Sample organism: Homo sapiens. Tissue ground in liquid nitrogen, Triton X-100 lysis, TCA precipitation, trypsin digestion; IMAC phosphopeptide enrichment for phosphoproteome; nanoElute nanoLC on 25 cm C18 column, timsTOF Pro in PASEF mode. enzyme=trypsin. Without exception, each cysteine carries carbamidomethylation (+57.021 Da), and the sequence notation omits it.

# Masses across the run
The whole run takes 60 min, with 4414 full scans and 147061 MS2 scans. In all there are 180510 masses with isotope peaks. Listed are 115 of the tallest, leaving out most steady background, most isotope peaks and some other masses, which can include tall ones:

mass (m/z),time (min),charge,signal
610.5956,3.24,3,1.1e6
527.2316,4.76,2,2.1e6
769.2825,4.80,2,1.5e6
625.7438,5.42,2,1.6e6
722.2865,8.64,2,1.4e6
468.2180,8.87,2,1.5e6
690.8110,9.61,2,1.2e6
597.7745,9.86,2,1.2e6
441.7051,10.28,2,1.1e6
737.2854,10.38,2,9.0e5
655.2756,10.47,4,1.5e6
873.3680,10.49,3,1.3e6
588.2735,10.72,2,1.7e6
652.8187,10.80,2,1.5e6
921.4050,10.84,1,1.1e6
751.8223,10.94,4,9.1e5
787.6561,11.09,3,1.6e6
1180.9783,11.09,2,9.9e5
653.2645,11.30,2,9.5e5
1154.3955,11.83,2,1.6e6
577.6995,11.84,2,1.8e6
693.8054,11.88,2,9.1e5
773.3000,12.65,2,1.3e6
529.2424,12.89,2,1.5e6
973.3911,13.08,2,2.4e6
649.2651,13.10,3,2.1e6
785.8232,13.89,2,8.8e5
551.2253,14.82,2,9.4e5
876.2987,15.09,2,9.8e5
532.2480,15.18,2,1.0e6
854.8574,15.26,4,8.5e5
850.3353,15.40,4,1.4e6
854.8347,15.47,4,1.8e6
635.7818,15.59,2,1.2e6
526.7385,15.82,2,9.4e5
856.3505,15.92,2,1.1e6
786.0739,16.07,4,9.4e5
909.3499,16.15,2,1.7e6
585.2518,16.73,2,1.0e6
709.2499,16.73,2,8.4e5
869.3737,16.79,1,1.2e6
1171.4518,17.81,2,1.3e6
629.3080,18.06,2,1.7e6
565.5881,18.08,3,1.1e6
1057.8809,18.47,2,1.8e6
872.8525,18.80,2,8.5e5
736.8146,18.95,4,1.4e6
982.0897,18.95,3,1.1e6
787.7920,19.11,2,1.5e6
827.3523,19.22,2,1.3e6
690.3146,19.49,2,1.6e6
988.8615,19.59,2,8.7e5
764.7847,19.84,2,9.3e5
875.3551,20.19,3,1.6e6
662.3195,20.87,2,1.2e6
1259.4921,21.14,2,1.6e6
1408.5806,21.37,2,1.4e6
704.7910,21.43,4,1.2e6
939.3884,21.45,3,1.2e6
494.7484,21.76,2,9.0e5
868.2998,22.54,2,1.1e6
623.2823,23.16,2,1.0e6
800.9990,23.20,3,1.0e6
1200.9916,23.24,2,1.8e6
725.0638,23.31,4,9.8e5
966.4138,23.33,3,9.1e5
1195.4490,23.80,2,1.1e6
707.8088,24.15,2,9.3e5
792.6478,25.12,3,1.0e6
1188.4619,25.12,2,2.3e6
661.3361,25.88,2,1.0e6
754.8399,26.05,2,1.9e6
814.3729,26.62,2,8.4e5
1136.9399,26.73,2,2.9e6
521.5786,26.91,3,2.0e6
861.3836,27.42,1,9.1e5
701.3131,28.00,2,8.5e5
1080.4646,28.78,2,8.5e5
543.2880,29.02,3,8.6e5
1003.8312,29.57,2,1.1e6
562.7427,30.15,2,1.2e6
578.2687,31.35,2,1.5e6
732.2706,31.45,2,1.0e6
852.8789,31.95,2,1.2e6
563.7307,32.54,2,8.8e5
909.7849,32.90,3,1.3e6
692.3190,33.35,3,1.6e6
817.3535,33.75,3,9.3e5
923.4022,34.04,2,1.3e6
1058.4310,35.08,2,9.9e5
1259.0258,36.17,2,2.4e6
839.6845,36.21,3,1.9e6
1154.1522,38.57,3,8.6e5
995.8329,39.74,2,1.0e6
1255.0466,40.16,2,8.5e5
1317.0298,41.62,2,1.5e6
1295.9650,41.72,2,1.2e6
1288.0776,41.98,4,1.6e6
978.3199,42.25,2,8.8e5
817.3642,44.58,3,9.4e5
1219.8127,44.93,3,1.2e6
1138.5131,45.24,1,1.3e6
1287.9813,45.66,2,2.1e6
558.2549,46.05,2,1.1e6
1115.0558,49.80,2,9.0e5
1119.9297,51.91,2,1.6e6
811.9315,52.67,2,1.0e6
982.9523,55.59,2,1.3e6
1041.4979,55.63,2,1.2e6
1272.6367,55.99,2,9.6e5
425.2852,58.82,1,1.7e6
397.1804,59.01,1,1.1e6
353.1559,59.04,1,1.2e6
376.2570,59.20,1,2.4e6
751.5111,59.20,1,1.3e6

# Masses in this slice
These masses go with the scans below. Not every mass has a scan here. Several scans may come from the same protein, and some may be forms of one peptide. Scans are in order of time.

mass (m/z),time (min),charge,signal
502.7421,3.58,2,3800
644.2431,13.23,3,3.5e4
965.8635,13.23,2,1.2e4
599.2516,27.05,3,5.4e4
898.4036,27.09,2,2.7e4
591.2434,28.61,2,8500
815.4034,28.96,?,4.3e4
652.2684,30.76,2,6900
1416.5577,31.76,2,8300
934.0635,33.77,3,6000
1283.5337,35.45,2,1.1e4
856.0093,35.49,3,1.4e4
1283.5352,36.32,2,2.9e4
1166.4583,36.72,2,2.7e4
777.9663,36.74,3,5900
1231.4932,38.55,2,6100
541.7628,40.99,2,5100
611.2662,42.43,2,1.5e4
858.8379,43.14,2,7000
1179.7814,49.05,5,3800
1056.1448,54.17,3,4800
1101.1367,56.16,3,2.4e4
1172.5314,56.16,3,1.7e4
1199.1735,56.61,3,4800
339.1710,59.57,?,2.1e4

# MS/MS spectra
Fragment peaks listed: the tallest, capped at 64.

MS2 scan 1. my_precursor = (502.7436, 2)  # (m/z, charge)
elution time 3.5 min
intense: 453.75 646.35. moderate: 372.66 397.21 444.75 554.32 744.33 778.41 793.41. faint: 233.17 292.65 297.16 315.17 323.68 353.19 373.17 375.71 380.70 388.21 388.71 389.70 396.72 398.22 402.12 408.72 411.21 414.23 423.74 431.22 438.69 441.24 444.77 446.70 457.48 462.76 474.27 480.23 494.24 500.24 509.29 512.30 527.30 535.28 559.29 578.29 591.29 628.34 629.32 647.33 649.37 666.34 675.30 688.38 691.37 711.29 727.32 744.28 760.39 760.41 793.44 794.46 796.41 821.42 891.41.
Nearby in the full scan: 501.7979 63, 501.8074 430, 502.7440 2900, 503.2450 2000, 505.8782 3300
Fragment matches:
a2+: 233.17
y5-H3PO4++: 323.68
y3-H3PO4+: 353.19
y5++: 372.66
b6-H3PO4++: 380.70
y6-H3PO4++: 397.21
b3+: 398.22
precursor-H3PO4++: 453.75
precursor-NH3++: 494.24
y4-H3PO4+: 509.29
b4+: 554.32
int. FHRH: 578.29
y5-H3PO4+: 646.35
b5+: 691.37
y5-NH3+: 727.32
y5+: 744.33
b6-H3PO4+: 760.41
y6-H3PO4+: 793.41
y6+: 891.41
Sequence: LFHRHS[+79.9663]K
Match confidence: confident
Protein: Isoform 2 of cAMP-dependent protein kinase catalytic subunit beta (PRKACB, P22694-2)

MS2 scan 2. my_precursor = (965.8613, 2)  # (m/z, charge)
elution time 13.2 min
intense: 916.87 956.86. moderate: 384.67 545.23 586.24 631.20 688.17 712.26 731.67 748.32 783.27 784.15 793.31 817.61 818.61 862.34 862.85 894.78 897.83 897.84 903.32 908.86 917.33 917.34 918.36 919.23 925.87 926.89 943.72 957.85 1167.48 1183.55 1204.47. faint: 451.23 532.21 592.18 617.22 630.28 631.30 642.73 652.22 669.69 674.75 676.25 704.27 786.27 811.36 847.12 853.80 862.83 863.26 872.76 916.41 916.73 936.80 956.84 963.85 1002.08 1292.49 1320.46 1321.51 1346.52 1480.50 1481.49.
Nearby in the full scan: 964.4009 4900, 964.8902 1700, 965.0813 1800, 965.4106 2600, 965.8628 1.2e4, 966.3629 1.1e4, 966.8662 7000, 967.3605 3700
Fragment matches:
b4+: 451.23
y5+: 630.28
y10-NH3++: 652.22
b6+: 748.32
precursor-H3PO4++: 916.87
precursor-H2O++: 956.86
y10+: 1320.46
y11+: 1480.50
Sequence: HIAECHPECS[+79.9663]PNEDR
Match confidence: probable
Protein: Zinc finger protein 521 (ZNF521, Q96K83)

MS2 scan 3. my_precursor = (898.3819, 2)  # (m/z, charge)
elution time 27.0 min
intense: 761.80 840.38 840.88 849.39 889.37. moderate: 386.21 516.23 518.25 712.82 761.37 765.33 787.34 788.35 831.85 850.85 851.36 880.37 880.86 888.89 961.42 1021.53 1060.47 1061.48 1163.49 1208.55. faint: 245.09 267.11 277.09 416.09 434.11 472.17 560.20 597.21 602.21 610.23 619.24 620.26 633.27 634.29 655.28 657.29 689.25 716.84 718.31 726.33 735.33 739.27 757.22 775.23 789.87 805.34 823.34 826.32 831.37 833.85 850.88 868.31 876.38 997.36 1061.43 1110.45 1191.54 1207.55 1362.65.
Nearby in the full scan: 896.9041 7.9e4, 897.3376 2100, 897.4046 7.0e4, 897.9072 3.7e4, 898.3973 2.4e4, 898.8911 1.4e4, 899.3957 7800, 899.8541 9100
Fragment matches:
b2+: 267.11
b3-H2O+: 416.09
b3+: 434.11
y4+: 518.25
y5+: 633.27
b11-H3PO4++: 655.28
b6-H2O+: 757.22
y6+: 761.37
y12++: 765.33
b6+: 775.23
y13++: 833.85
precursor-H3PO4++: 849.39
precursor-H2O++: 889.37
y8+: 1021.53
y11+: 1362.65
Sequence: EHS[+79.9663]PDEFIKDEQNK
Match confidence: confident
Protein: N-myc-interactor (NMI, Q13287)

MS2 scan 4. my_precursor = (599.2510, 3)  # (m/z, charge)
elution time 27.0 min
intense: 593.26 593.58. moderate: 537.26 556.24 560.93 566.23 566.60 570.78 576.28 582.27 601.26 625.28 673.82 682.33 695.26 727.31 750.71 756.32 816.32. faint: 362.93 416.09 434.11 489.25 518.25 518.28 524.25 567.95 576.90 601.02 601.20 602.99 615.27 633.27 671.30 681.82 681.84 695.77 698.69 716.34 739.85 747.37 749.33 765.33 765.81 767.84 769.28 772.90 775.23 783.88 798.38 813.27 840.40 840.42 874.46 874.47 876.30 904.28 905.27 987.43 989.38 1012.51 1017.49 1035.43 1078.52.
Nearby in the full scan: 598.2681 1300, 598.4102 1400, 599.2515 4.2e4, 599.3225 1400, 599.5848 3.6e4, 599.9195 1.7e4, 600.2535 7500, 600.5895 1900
Same neutral mass as scan 3, in a different charge state and at about the same time. The peaks in common include that scan's b3+, b6+, y4+, y5+ and y12++.
Fragment matches:
b3-H2O+: 416.09
b3+: 434.11
y4+: 518.25
y13+++: 556.24
precursor-H3PO4+++: 566.60
precursor-H2O+++: 593.26
precursor-NH3+++: 593.58
y5-H2O+: 615.27
y5+: 633.27
y11++: 681.82
b11-H2O++: 695.26
b11-NH3++: 695.77
y12-H3PO4++: 716.34
y12-H2O++: 756.32
y12++: 765.33
b6+: 775.23
b13-H2O++: 816.32
y7+: 874.46
b7-H2O+: 904.28
Sequence: EHS[+79.9663]PDEFIKDEQNK
Match confidence: probable
Protein: N-myc-interactor (NMI, Q13287)

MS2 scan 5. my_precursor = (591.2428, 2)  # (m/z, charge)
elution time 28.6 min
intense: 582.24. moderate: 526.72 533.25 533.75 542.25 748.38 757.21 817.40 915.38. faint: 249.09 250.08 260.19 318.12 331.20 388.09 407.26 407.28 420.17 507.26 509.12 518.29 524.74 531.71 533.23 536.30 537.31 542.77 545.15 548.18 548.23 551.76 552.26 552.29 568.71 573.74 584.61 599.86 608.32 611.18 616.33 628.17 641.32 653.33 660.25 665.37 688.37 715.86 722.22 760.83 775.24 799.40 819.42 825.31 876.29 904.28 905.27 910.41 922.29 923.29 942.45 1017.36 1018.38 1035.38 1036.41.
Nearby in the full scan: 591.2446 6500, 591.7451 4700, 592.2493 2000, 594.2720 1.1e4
Compared with scan 3, the neutral mass is about 614.28 Da lighter. Recurring here: scan 3's b6+. Shifted by that mass, divided by the ion's charge: that scan's y11+ to 748.38 (y6+ here), y13++ to 526.72 (y8++ here).
Fragment matches:
b2-H2O+: 249.09
y2+: 260.19
y3+: 407.26
int. S[+79.9663]PDE: 509.12
y4-H2O+: 518.29
y8++: 526.72
y4+: 536.30
precursor-H3PO4++: 542.25
precursor-H2O++: 582.24
b5-H2O+: 628.17
y6+: 748.38
b6-H2O+: 757.21
b6+: 775.24
y7-H3PO4+: 817.40
b7-H2O+: 904.28
y7+: 915.38
b7+: 922.29
b8-H2O+: 1017.36
b8+: 1035.38
Sequence: EHS[+79.9663]PDEFIK
Match confidence: confident
Protein: N-myc-interactor (NMI, Q13287)

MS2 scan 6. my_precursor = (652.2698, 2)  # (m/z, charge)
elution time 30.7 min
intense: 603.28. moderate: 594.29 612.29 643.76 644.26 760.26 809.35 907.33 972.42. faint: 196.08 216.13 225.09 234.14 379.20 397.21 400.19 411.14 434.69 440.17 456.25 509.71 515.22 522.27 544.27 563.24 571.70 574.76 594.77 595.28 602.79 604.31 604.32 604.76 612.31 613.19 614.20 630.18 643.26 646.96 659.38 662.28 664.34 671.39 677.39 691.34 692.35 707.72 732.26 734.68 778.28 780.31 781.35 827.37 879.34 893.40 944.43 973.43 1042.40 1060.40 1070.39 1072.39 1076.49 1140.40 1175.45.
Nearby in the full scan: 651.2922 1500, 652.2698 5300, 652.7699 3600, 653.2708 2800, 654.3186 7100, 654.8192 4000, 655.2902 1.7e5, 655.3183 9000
Fragment matches:
y2-H2O+: 216.13
y2+: 234.14
y3-H2O+: 379.20
y3+: 397.21
b4-H3PO4+: 400.19
b3+: 411.14
b5-H3PO4+: 515.22
y4+: 544.27
precursor-H3PO4++: 603.28
b5+: 613.19
precursor-H2O++: 643.26
b6-H3PO4+: 662.28
y5+: 691.34
b6+: 760.26
b7-H3PO4+: 809.35
y7+: 893.40
b7+: 907.33
b8-H3PO4+: 972.42
a8+: 1042.40
y8+: 1060.40
b8+: 1070.39
b9-NH3+: 1140.40
Sequence: RSS[+79.9663]SDFFYSK
Match confidence: likely
Not ruled out: RS[+79.9663]SSDFFYSK, unlikely; RSSS[+79.9663]DFFYSK, unlikely
Protein: Isoform 6 of Actin-binding LIM protein 1 (ABLIM1, O14639-6) (or a close relative)

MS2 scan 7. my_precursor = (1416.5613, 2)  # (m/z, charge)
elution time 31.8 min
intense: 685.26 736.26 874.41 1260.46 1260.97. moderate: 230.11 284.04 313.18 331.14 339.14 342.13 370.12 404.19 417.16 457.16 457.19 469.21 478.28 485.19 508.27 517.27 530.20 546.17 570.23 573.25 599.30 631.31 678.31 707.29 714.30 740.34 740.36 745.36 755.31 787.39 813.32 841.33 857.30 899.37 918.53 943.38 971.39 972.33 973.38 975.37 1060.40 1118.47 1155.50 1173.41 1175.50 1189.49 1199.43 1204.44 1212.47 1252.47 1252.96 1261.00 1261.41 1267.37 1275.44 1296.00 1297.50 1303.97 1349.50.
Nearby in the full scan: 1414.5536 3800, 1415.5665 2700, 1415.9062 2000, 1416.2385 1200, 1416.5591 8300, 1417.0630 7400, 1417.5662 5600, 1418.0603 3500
Fragment matches:
b4+: 313.18
y3+: 404.19
y4+: 517.27
y5+: 631.31
y6+: 745.36
y7+: 874.41
y9+: 1118.47
y10+: 1189.49
y22++: 1260.46
y23++: 1296.00
Sequence: VAAAPDEDLDGDDEDDAEDENNIDNR
Match confidence: probable
Protein: EKC/KEOPS complex subunit GON7 (GON7, Q9BXV9)

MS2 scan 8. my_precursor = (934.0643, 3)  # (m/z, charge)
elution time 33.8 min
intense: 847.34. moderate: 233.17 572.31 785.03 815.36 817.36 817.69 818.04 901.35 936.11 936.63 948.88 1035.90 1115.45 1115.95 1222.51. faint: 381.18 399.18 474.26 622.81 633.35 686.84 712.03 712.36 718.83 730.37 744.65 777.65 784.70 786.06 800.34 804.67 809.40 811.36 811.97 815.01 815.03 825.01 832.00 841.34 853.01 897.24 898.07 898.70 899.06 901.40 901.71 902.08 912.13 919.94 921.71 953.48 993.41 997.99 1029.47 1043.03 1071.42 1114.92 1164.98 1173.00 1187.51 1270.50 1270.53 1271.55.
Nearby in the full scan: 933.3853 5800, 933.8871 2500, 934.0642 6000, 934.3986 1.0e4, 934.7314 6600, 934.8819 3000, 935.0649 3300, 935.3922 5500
Fragment matches:
a2+: 233.17
b5+: 572.31
b7-H2O+: 712.36
b7+: 730.37
y9+: 809.40
y25+++: 847.34
precursor-H3PO4+++: 901.40
y18++: 948.88
y20++: 1035.90
y21++: 1071.42
y24-H3PO4++: 1173.00
y25++: 1270.53
Sequence: FLPDVSASSPEEPHS[+79.9663]DSEGAGSGARPH
Match confidence: possible
Not ruled out: FLPDVSASSPEEPHSDS[+79.9663]EGAGSGARPH, unlikely
Protein: Reticulophagy regulator 2 (RETREG2, Q8NC44), if the peptide is right

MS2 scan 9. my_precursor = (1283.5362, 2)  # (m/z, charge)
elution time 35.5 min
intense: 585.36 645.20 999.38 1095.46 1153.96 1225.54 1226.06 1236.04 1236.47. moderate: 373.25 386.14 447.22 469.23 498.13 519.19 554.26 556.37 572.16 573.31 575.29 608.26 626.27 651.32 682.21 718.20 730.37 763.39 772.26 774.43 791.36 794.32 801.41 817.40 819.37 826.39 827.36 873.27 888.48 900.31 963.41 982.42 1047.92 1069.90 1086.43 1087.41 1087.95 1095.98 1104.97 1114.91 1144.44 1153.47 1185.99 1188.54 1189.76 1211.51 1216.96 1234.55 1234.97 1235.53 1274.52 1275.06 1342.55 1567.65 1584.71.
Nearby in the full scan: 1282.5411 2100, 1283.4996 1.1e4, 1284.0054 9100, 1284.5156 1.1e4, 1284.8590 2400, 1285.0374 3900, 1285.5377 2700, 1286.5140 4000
Fragment matches:
y5+: 447.22
y7+: 575.29
b7+: 730.37
y9+: 791.36
b8+: 817.40
y23-H2O++: 1144.44
precursor-H3PO4++: 1234.55
precursor-H2O++: 1274.52
Sequence: FLPDVSASSPEEPHS[+79.9663]DSEGAGSGAR
Match confidence: likely
Not ruled out: FLPDVSASS[+79.9663]PEEPHSDSEGAGSGAR, unlikely
Protein: Reticulophagy regulator 2 (RETREG2, Q8NC44), if the peptide is right

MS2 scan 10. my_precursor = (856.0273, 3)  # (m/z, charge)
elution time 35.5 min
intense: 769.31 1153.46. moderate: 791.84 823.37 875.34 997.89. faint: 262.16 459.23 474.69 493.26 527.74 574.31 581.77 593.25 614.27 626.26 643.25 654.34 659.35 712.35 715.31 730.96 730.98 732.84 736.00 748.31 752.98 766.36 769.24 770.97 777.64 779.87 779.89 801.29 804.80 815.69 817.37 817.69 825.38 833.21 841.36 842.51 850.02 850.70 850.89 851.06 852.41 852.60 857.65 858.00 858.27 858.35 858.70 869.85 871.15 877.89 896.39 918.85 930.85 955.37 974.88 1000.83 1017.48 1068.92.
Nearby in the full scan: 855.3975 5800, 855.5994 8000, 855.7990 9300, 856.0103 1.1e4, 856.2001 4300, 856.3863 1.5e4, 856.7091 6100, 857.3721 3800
Fragment matches:
y13++: 614.27
b6+: 659.35
y23+++: 769.31
y16++: 791.84
precursor-H3PO4+++: 823.37
precursor-H2O+++: 850.02
y17++: 875.34
y18++: 918.85
y20++: 997.89
y23++: 1153.46
Sequence: FLPDVSASS[+79.9663]PEEPHSDSEGAGSGAR
Match confidence: likely
Protein: Reticulophagy regulator 2 (RETREG2, Q8NC44), if the peptide is right

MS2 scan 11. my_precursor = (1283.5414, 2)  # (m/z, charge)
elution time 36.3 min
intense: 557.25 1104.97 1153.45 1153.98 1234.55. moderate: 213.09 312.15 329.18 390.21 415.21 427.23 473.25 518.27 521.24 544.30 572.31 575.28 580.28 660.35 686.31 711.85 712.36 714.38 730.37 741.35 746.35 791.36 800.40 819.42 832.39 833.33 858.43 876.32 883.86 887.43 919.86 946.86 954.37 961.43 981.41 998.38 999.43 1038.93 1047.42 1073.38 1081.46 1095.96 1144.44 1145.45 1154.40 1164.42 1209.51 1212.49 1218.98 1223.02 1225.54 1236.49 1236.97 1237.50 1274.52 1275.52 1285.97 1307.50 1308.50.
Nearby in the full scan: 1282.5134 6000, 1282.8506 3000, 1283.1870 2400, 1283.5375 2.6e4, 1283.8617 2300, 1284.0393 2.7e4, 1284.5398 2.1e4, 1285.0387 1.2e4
Fragment matches:
int. PDV: 312.15
y4+: 390.21
y6+: 518.27
int. PDVSAS: 557.25
b5+: 572.31
y7+: 575.28
y8-H2O+: 686.31
b7-H2O+: 712.36
b7+: 730.37
y9+: 791.36
y19++: 954.37
y21-NH3++: 1038.93
y21++: 1047.42
y11+: 1073.38
y23-H2O++: 1144.44
y23++: 1153.45
y13-H3PO4+: 1209.51
precursor-H3PO4++: 1234.55
precursor-H2O++: 1274.52
y13+: 1307.50
y13+ iso1: 1308.50
Sequence: FLPDVSASSPEEPHS[+79.9663]DSEGAGSGAR
Match confidence: probable
Protein: Reticulophagy regulator 2 (RETREG2, Q8NC44)

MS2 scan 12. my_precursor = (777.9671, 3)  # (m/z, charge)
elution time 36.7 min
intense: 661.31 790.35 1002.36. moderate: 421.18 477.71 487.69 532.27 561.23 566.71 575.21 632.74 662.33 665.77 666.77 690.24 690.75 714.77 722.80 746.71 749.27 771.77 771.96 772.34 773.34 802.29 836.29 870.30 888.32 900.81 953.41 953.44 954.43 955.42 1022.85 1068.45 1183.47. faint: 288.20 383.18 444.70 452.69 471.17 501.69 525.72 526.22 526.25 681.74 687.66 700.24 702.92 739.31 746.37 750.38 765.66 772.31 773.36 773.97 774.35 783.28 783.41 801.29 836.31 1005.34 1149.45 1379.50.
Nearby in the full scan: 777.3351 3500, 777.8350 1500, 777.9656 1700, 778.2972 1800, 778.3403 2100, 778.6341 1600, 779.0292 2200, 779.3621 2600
Fragment matches:
y2+: 288.20
b9-H3PO4++: 452.69
b9++: 501.69
y8-H2O++: 525.72
y8-NH3++: 526.22
y4+: 532.27
b10-NH3++: 566.71
b10++: 575.21
b11++: 632.74
y5+: 661.31
y10++: 665.77
b12-NH3++: 681.74
b12++: 690.24
b6+: 700.24
y11++: 722.80
b13++: 771.77
precursor-H2O+++: 771.96
y6-H2O+: 772.34
y6-NH3+: 773.34
b7-H2O+: 783.28
y6+: 790.35
b7+: 801.29
b14++: 836.31
b8-H2O+: 870.30
b8+: 888.32
b15++: 900.81
y7+: 953.41
b9+: 1002.36
b17++: 1022.85
y8+: 1068.45
b10+: 1149.45
y9+: 1183.47
b12+: 1379.50
Sequence: FRGS[+79.9663]GDTSNFDDYEEEDIR
Match confidence: confident
Protein: Isoform 2 of cAMP-dependent protein kinase catalytic subunit beta (PRKACB, P22694-2) (or a close relative)

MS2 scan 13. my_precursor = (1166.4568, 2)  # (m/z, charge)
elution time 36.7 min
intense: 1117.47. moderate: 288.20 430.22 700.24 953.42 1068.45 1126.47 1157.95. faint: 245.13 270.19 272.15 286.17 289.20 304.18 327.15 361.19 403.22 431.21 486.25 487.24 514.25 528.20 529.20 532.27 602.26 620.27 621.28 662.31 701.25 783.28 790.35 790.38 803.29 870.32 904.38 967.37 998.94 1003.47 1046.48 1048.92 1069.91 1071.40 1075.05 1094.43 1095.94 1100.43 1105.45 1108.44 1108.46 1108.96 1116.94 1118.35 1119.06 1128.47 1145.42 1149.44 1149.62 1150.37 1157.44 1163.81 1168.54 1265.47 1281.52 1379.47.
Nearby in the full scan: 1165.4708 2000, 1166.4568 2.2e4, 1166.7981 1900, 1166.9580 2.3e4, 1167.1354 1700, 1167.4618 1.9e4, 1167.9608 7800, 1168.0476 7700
Same neutral mass as scan 12, in a different charge state and at about the same time. The peaks in common include that scan's b6+, b10+, b12+, y2+, y4+, y6+, y7+ and y8+.
Fragment matches:
b2-H2O+: 286.17
y2+: 288.20
b2+: 304.18
b3+: 361.19
y3+: 403.22
b4-H3PO4+: 430.22
b5-H3PO4+: 487.24
b4+: 528.20
y4+: 532.27
b6-H3PO4+: 602.26
b6+: 700.24
b7-H2O+: 783.28
y6+: 790.35
b8-H2O+: 870.32
b9-H3PO4+: 904.38
y7+: 953.42
y8+: 1068.45
precursor-H3PO4++: 1117.47
b10+: 1149.44
precursor-H2O++: 1157.44
precursor-NH3++: 1157.95
b12-H3PO4+: 1281.52
b12+: 1379.47
Sequence: FRGS[+79.9663]GDTSNFDDYEEEDIR
Match confidence: confident
Protein: Isoform 2 of cAMP-dependent protein kinase catalytic subunit beta (PRKACB, P22694-2) (or a close relative)

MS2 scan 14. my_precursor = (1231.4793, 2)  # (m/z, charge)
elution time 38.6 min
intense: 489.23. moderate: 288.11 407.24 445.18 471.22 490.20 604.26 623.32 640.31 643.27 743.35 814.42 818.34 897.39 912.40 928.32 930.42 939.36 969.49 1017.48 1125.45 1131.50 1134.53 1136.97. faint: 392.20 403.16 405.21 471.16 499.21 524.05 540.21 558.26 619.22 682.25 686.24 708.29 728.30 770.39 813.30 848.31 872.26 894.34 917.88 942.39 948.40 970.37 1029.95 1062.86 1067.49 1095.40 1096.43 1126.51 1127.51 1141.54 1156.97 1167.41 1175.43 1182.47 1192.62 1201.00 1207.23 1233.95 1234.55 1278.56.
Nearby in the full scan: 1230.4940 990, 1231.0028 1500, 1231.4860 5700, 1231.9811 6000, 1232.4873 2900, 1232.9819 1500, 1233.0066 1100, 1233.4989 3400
Fragment matches:
b3+: 403.16
y5-H2O+: 471.22
y5+: 489.23
b4+: 490.20
y6+: 604.26
y7-H2O+: 643.27
b8-H2O+: 912.40
b8+: 930.42
y10+: 948.40
b10-H3PO4+: 1127.51
Sequence: CLESPTELS[+79.9663]QSSDSEAGDPASQS
Match confidence: unlikely
Not ruled out: CLESPTELSQSS[+79.9663]DSEAGDPASQS, unlikely; CLESPTELSQS[+79.9663]SDSEAGDPASQS, unlikely; CLESPTELSQSSDS[+79.9663]EAGDPASQS, unlikely
Protein: Cytochrome b-245 chaperone 1 (CYBC1, Q9BQA9)

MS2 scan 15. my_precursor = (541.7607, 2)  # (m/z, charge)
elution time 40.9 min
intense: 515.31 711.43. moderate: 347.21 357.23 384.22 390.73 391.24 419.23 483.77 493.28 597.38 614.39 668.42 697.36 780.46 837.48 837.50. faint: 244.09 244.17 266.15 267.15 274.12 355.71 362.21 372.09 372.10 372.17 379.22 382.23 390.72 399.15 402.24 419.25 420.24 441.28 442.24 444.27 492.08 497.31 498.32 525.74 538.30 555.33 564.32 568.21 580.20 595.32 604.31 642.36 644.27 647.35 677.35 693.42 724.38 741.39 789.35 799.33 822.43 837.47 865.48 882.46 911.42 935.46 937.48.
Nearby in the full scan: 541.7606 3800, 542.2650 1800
Fragment matches:
y2+: 244.17
b3-H3PO4+: 274.12
y7-H2O++: 347.21
b3+: 372.10
y4-H2O+: 384.22
y8-H3PO4++: 390.73
y4+: 402.24
y9-H3PO4++: 419.25
y5-H2O+: 497.31
y5+: 515.31
b5+: 568.21
y6+: 614.39
y7-H2O+: 693.42
y7+: 711.43
b8-H3PO4+: 741.39
y8-H3PO4+: 780.46
y9-H3PO4+: 837.48
y9+: 935.46
Sequence: FGS[+79.9663]PVLGTPK
Match confidence: confident
Protein: Zinc finger protein 521 (ZNF521, Q96K83)

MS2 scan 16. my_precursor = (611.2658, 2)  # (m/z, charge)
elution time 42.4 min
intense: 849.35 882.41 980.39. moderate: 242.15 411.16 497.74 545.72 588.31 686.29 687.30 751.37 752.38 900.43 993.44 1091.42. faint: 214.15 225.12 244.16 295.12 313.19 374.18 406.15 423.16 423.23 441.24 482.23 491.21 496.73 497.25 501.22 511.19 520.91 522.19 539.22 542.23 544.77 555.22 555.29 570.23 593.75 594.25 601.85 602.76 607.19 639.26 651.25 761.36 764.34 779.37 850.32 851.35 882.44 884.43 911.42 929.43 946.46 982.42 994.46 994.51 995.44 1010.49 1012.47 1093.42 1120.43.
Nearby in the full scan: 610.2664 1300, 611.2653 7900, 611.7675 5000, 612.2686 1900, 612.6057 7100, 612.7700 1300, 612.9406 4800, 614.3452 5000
Fragment matches:
a2+: 214.15
b2-NH3+: 225.12
b2+: 242.15
y2+: 244.16
y3-H3PO4+: 313.19
y3+: 411.16
y4-H3PO4+: 441.24
y4-NH3+: 522.19
y4+: 539.22
y8-H2O++: 545.72
int. QMYF: 570.23
y5-H3PO4+: 588.31
precursor-NH3++: 602.76
y5+: 686.29
y6-H3PO4+: 751.37
y6+: 849.35
y7-H3PO4+: 882.41
y7+: 980.39
y8-NH3+: 1091.42
Sequence: LQMYFQS[+79.9663]PK
Match confidence: confident
Protein: Protein mono-ADP-ribosyltransferase PARP14 (PARP14, Q460N5)

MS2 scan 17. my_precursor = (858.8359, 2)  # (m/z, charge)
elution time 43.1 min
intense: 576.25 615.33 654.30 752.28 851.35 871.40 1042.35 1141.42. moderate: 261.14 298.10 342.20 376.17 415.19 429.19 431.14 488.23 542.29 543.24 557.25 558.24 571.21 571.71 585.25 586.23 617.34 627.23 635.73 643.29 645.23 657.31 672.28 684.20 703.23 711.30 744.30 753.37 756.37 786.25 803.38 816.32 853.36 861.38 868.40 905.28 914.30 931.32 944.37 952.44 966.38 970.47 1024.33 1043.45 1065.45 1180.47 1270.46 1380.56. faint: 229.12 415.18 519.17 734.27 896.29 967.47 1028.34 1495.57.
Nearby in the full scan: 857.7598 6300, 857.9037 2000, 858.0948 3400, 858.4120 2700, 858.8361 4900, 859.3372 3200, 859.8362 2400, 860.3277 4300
Fragment matches:
y2+: 261.14
y3+: 376.17
y4-H2O+: 429.19
y5-H2O+: 558.24
y5+: 576.25
b5-H3PO4+: 586.23
y6-H2O+: 657.31
b5+: 684.20
y7+: 803.38
b7-H3PO4+: 816.32
b7-H2O+: 896.29
b7+: 914.30
b8-H3PO4+: 944.37
b8-H2O+: 1024.33
b8+: 1042.35
b9-H3PO4+: 1043.45
b9+: 1141.42
b10+: 1270.46
Sequence: LQCS[+79.9663]DTEQVEADLE
Match confidence: probable
Not ruled out: LQCSDT[+79.9663]EQVEADLE, unlikely
Protein: Monoacylglycerol lipase ABHD2 (ABHD2, P08910)

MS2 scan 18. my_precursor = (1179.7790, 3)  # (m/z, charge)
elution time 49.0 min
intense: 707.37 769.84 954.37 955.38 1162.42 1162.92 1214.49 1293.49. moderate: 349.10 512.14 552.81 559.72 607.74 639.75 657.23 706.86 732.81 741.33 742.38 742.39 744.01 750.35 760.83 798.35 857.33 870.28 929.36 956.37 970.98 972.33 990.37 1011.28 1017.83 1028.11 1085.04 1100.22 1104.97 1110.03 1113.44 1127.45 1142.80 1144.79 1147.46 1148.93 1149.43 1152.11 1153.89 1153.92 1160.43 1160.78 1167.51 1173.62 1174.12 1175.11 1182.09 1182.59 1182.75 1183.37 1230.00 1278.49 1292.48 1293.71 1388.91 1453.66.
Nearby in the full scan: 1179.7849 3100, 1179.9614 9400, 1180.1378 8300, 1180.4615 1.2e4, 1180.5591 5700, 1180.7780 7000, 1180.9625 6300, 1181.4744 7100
Fragment matches:
b4+: 512.14
y9++: 607.74
y12-NH3++: 732.81
y12++: 741.33
y13-H2O++: 760.83
y13++: 769.84
y14++: 798.35
y6+: 857.33
y7+: 954.37
y7+ iso1: 955.38
b22-H3PO4++: 1113.44
b22-NH3++: 1153.92
b22++: 1162.42
b22++ iso1: 1162.92
precursor-NH3+++: 1174.12
y9+: 1214.49
b24++: 1292.48
Sequence: DQTS[+79.9663]PSHGEGCDFGEEEGGPGLPYPCQFCDK
Match confidence: possible
Not ruled out: DQT[+79.9663]SPSHGEGCDFGEEEGGPGLPYPCQFCDK, unlikely
Protein: Zinc finger protein 521 (ZNF521, Q96K83), if the peptide is right

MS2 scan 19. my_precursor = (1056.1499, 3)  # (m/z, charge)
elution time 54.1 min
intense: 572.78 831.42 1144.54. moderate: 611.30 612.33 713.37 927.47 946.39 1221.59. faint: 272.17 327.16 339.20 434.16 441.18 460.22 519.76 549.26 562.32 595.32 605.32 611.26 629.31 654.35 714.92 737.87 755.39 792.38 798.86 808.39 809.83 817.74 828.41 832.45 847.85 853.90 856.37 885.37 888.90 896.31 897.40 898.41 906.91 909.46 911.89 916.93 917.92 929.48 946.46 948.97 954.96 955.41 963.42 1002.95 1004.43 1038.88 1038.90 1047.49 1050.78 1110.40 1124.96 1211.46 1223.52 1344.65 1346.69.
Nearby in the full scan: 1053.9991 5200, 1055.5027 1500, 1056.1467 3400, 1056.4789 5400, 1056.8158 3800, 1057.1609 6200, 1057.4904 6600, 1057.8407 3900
Fragment matches:
int. PQL: 339.20
y10++: 572.78
y5+: 605.32
b6+: 612.33
y11++: 629.31
int. PQLTDV: 654.35
b7+: 713.37
y14-NH3++: 792.38
b8+: 828.41
y7+: 831.42
b9-H2O+: 909.46
b9+: 927.47
y9+: 1047.49
y10+: 1144.54
b11+: 1223.52
y12+: 1344.65
Sequence: ATTPQLTDVS[+79.9663]EDLDQQSLPSEPEETLSR
Match confidence: probable
Protein: Reticulophagy regulator 2 (RETREG2, Q8NC44)

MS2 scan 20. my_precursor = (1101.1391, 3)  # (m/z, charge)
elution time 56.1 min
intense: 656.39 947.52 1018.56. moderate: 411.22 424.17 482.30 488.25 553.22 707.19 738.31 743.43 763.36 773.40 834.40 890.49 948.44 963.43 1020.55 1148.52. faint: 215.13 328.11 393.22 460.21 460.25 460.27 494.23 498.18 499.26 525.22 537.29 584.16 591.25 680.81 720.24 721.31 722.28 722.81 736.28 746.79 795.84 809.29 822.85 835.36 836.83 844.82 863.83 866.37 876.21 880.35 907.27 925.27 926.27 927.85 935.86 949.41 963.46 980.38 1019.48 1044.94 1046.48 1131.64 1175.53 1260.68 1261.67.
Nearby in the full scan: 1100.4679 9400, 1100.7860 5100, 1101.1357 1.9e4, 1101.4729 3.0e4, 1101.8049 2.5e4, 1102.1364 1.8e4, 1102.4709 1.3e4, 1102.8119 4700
Fragment matches:
int. EPLA: 411.22
y4+: 460.27
b6+: 494.23
int. PPGGDE: 553.22
b7-H2O+: 591.25
y6+: 656.39
b8+: 738.31
y7+: 743.43
b9+: 835.36
y8+: 890.49
y9+: 947.52
b10+: 948.44
y10+: 1018.56
b11+: 1019.48
y11+: 1131.64
b12+: 1148.52
y12+: 1260.68
Sequence: NAPPGGDEPLAETES[+79.9663]ES[+79.9663]EAELAGFSPVVDVK
Match confidence: possible
Not ruled out: NAPPGGDEPLAET[+79.9663]ESES[+79.9663]EAELAGFSPVVDVK, unlikely; NAPPGGDEPLAET[+79.9663]ES[+79.9663]ESEAELAGFSPVVDVK, unlikely
Protein: Reticulophagy regulator 2 (RETREG2, Q8NC44)

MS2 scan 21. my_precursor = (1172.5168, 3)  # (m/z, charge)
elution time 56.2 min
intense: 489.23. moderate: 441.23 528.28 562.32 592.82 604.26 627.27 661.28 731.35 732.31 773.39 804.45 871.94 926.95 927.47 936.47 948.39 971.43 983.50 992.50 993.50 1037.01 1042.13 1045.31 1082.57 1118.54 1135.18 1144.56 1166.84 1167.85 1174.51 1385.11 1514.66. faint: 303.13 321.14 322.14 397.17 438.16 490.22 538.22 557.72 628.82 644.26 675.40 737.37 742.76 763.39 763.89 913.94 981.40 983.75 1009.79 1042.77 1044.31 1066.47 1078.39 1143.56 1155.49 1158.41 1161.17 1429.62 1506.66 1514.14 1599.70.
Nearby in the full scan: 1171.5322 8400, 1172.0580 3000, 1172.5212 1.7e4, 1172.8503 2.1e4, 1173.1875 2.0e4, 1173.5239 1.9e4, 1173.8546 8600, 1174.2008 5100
Fragment matches:
y3-H2O+: 303.13
y3+: 321.14
int. PTEL: 441.23
y5+: 489.23
b5+: 562.32
y6+: 604.26
y7-NH3+: 644.26
y7+: 661.28
b6+: 675.40
y8+: 732.31
b13-H3PO4++: 763.39
b13-H3PO4++ iso1: 763.89
b7+: 804.45
b16-H3PO4++: 926.95
y10+: 948.39
b17-H3PO4++: 983.50
precursor-NH3+++: 1166.84
b27++: 1514.14
Sequence: LITSFLELHCLES[+79.9663]PTELSQSSDSEAGDPASQS
Match confidence: likely
Protein: Cytochrome b-245 chaperone 1 (CYBC1, Q9BQA9), if the peptide is right

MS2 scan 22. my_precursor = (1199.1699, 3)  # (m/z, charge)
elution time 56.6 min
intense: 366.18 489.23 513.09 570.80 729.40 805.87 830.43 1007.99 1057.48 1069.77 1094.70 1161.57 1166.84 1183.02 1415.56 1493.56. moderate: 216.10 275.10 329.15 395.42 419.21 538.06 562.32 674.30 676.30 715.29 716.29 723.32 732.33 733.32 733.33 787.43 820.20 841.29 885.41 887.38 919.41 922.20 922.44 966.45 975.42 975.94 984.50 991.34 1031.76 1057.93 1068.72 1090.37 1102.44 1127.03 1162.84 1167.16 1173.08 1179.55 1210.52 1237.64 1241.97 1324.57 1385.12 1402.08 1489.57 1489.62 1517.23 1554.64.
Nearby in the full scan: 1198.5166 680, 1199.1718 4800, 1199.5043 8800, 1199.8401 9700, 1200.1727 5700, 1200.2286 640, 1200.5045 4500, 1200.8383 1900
Fragment matches:
y2-H2O+: 216.10
y5+: 489.23
b5+: 562.32
y8-NH3+: 715.29
b16++: 975.94
b22++: 1324.57
Sequence: LITSFLELHCLES[+79.9663]PTELSQS[+79.9663]SDSEAGDPASQS
Match confidence: unlikely
Not ruled out: LITSFLELHCLES[+79.9663]PTELSQSS[+79.9663]DSEAGDPASQS, unlikely; LITSFLELHCLES[+79.9663]PTELS[+79.9663]QSSDSEAGDPASQS, unlikely; LITSFLELHCLES[+79.9663]PTELSQSSDS[+79.9663]EAGDPASQS, unlikely
Protein: Cytochrome b-245 chaperone 1 (CYBC1, Q9BQA9), if the peptide is right

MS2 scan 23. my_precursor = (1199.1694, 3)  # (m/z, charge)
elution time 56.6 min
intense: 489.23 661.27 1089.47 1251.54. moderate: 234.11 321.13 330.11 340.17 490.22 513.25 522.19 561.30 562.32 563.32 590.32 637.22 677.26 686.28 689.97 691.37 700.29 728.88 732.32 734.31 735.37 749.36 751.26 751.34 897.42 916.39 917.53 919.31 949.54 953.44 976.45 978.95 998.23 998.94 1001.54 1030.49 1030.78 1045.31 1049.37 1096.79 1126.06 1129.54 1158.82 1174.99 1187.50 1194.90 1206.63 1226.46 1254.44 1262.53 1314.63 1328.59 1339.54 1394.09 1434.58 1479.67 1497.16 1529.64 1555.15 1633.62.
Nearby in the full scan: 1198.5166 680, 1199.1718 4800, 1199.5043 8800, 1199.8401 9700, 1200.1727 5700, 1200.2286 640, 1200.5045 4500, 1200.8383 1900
Fragment matches:
y2+: 234.11
y3+: 321.13
y5+: 489.23
b5+: 562.32
y7+: 661.27
b12++: 728.88
y8+: 732.32
b8+: 917.53
y15-H3PO4+: 1434.58
Sequence: LITSFLELHCLES[+79.9663]PTELS[+79.9663]QSSDSEAGDPASQS
Match confidence: unlikely
Not ruled out: LITSFLELHCLES[+79.9663]PTELSQSS[+79.9663]DSEAGDPASQS, unlikely; LITSFLELHCLES[+79.9663]PTELSQS[+79.9663]SDSEAGDPASQS, unlikely; LITSFLELHCLES[+79.9663]PTELSQSSDS[+79.9663]EAGDPASQS, unlikely
Protein: Cytochrome b-245 chaperone 1 (CYBC1, Q9BQA9), if the peptide is right

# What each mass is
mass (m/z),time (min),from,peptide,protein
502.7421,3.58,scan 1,LFHRHS[+79.9663]K,PRKACB
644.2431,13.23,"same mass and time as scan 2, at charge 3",HIAECHPECS[+79.9663]PNEDR,ZNF521
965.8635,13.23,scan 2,HIAECHPECS[+79.9663]PNEDR,ZNF521
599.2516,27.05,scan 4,EHS[+79.9663]PDEFIKDEQNK,NMI
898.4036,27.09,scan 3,EHS[+79.9663]PDEFIKDEQNK,NMI
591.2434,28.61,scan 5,EHS[+79.9663]PDEFIK,NMI
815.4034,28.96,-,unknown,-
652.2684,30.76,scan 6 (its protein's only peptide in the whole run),RSS[+79.9663]SDFFYSK (site uncertain),ABLIM1 (or a close relative) (rests on one peptide)
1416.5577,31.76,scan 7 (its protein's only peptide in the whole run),VAAAPDEDLDGDDEDDAEDENNIDNR,GON7 (rests on one peptide)
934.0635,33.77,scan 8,FLPDVSASSPEEPHS[+79.9663]DSEGAGSGARPH (only a guess),"RETREG2, if the peptide is right"
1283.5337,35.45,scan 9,FLPDVSASSPEEPHS[+79.9663]DSEGAGSGAR (uncertain),"RETREG2, if the peptide is right"
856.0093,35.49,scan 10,FLPDVSASS[+79.9663]PEEPHSDSEGAGSGAR (uncertain),"RETREG2, if the peptide is right"
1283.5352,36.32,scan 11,FLPDVSASSPEEPHS[+79.9663]DSEGAGSGAR,RETREG2
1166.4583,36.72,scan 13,FRGS[+79.9663]GDTSNFDDYEEEDIR,PRKACB (or a close relative)
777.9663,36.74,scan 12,FRGS[+79.9663]GDTSNFDDYEEEDIR,PRKACB (or a close relative)
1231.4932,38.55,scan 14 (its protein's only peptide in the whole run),CLESPTELS[+79.9663]QSSDSEAGDPASQS (site uncertain),CYBC1 (rests on one peptide)
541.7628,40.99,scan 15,FGS[+79.9663]PVLGTPK,ZNF521
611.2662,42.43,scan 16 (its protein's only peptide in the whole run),LQMYFQS[+79.9663]PK,PARP14 (rests on one peptide)
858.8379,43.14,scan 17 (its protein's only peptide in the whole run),LQCS[+79.9663]DTEQVEADLE (site uncertain),ABHD2 (rests on one peptide)
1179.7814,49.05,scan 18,DQTS[+79.9663]PSHGEGCDFGEEEGGPGLPYPCQFCDK (uncertain),"ZNF521, if the peptide is right"
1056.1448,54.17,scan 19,ATTPQLTDVS[+79.9663]EDLDQQSLPSEPEETLSR,RETREG2
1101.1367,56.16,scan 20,NAPPGGDEPLAETES[+79.9663]ES[+79.9663]EAELAGFSPVVDVK (site uncertain),RETREG2
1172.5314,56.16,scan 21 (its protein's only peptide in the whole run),LITSFLELHCLES[+79.9663]PTELSQSSDSEAGDPASQS (uncertain),"CYBC1, if the peptide is right (rests on one peptide)"
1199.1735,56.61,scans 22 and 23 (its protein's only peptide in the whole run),LITSFLELHCLES[+79.9663]PTELS[+79.9663]QSSDSEAGDPASQS (only a guess),"CYBC1, if the peptide is right (rests on one peptide)"
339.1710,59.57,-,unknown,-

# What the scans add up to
- Scans 1, 12 and 13: 2 peptides of Isoform 2 of cAMP-dependent protein kinase catalytic subunit beta (PRKACB, P22694-2). These scans cover residues 29-35 and 366-384 of its 398 residues. 1 of the peptides could also come from a close relative.
- Scans 2 and 15: 2 peptides of Zinc finger protein 521 (ZNF521, Q96K83). These scans cover residues 264-278 and 544-553 of its 1311 residues. Scan 18 may belong here too.
- Scans 3, 4 and 5: 2 peptides of N-myc-interactor (NMI, Q13287). These scans cover residues 14-27 of its 307 residues.
- Scans 11, 19 and 20: 3 peptides of Reticulophagy regulator 2 (RETREG2, Q8NC44). These scans cover residues 124-148, 267-297 and 328-355 of its 543 residues. Scans 8, 9 and 10 may belong here too.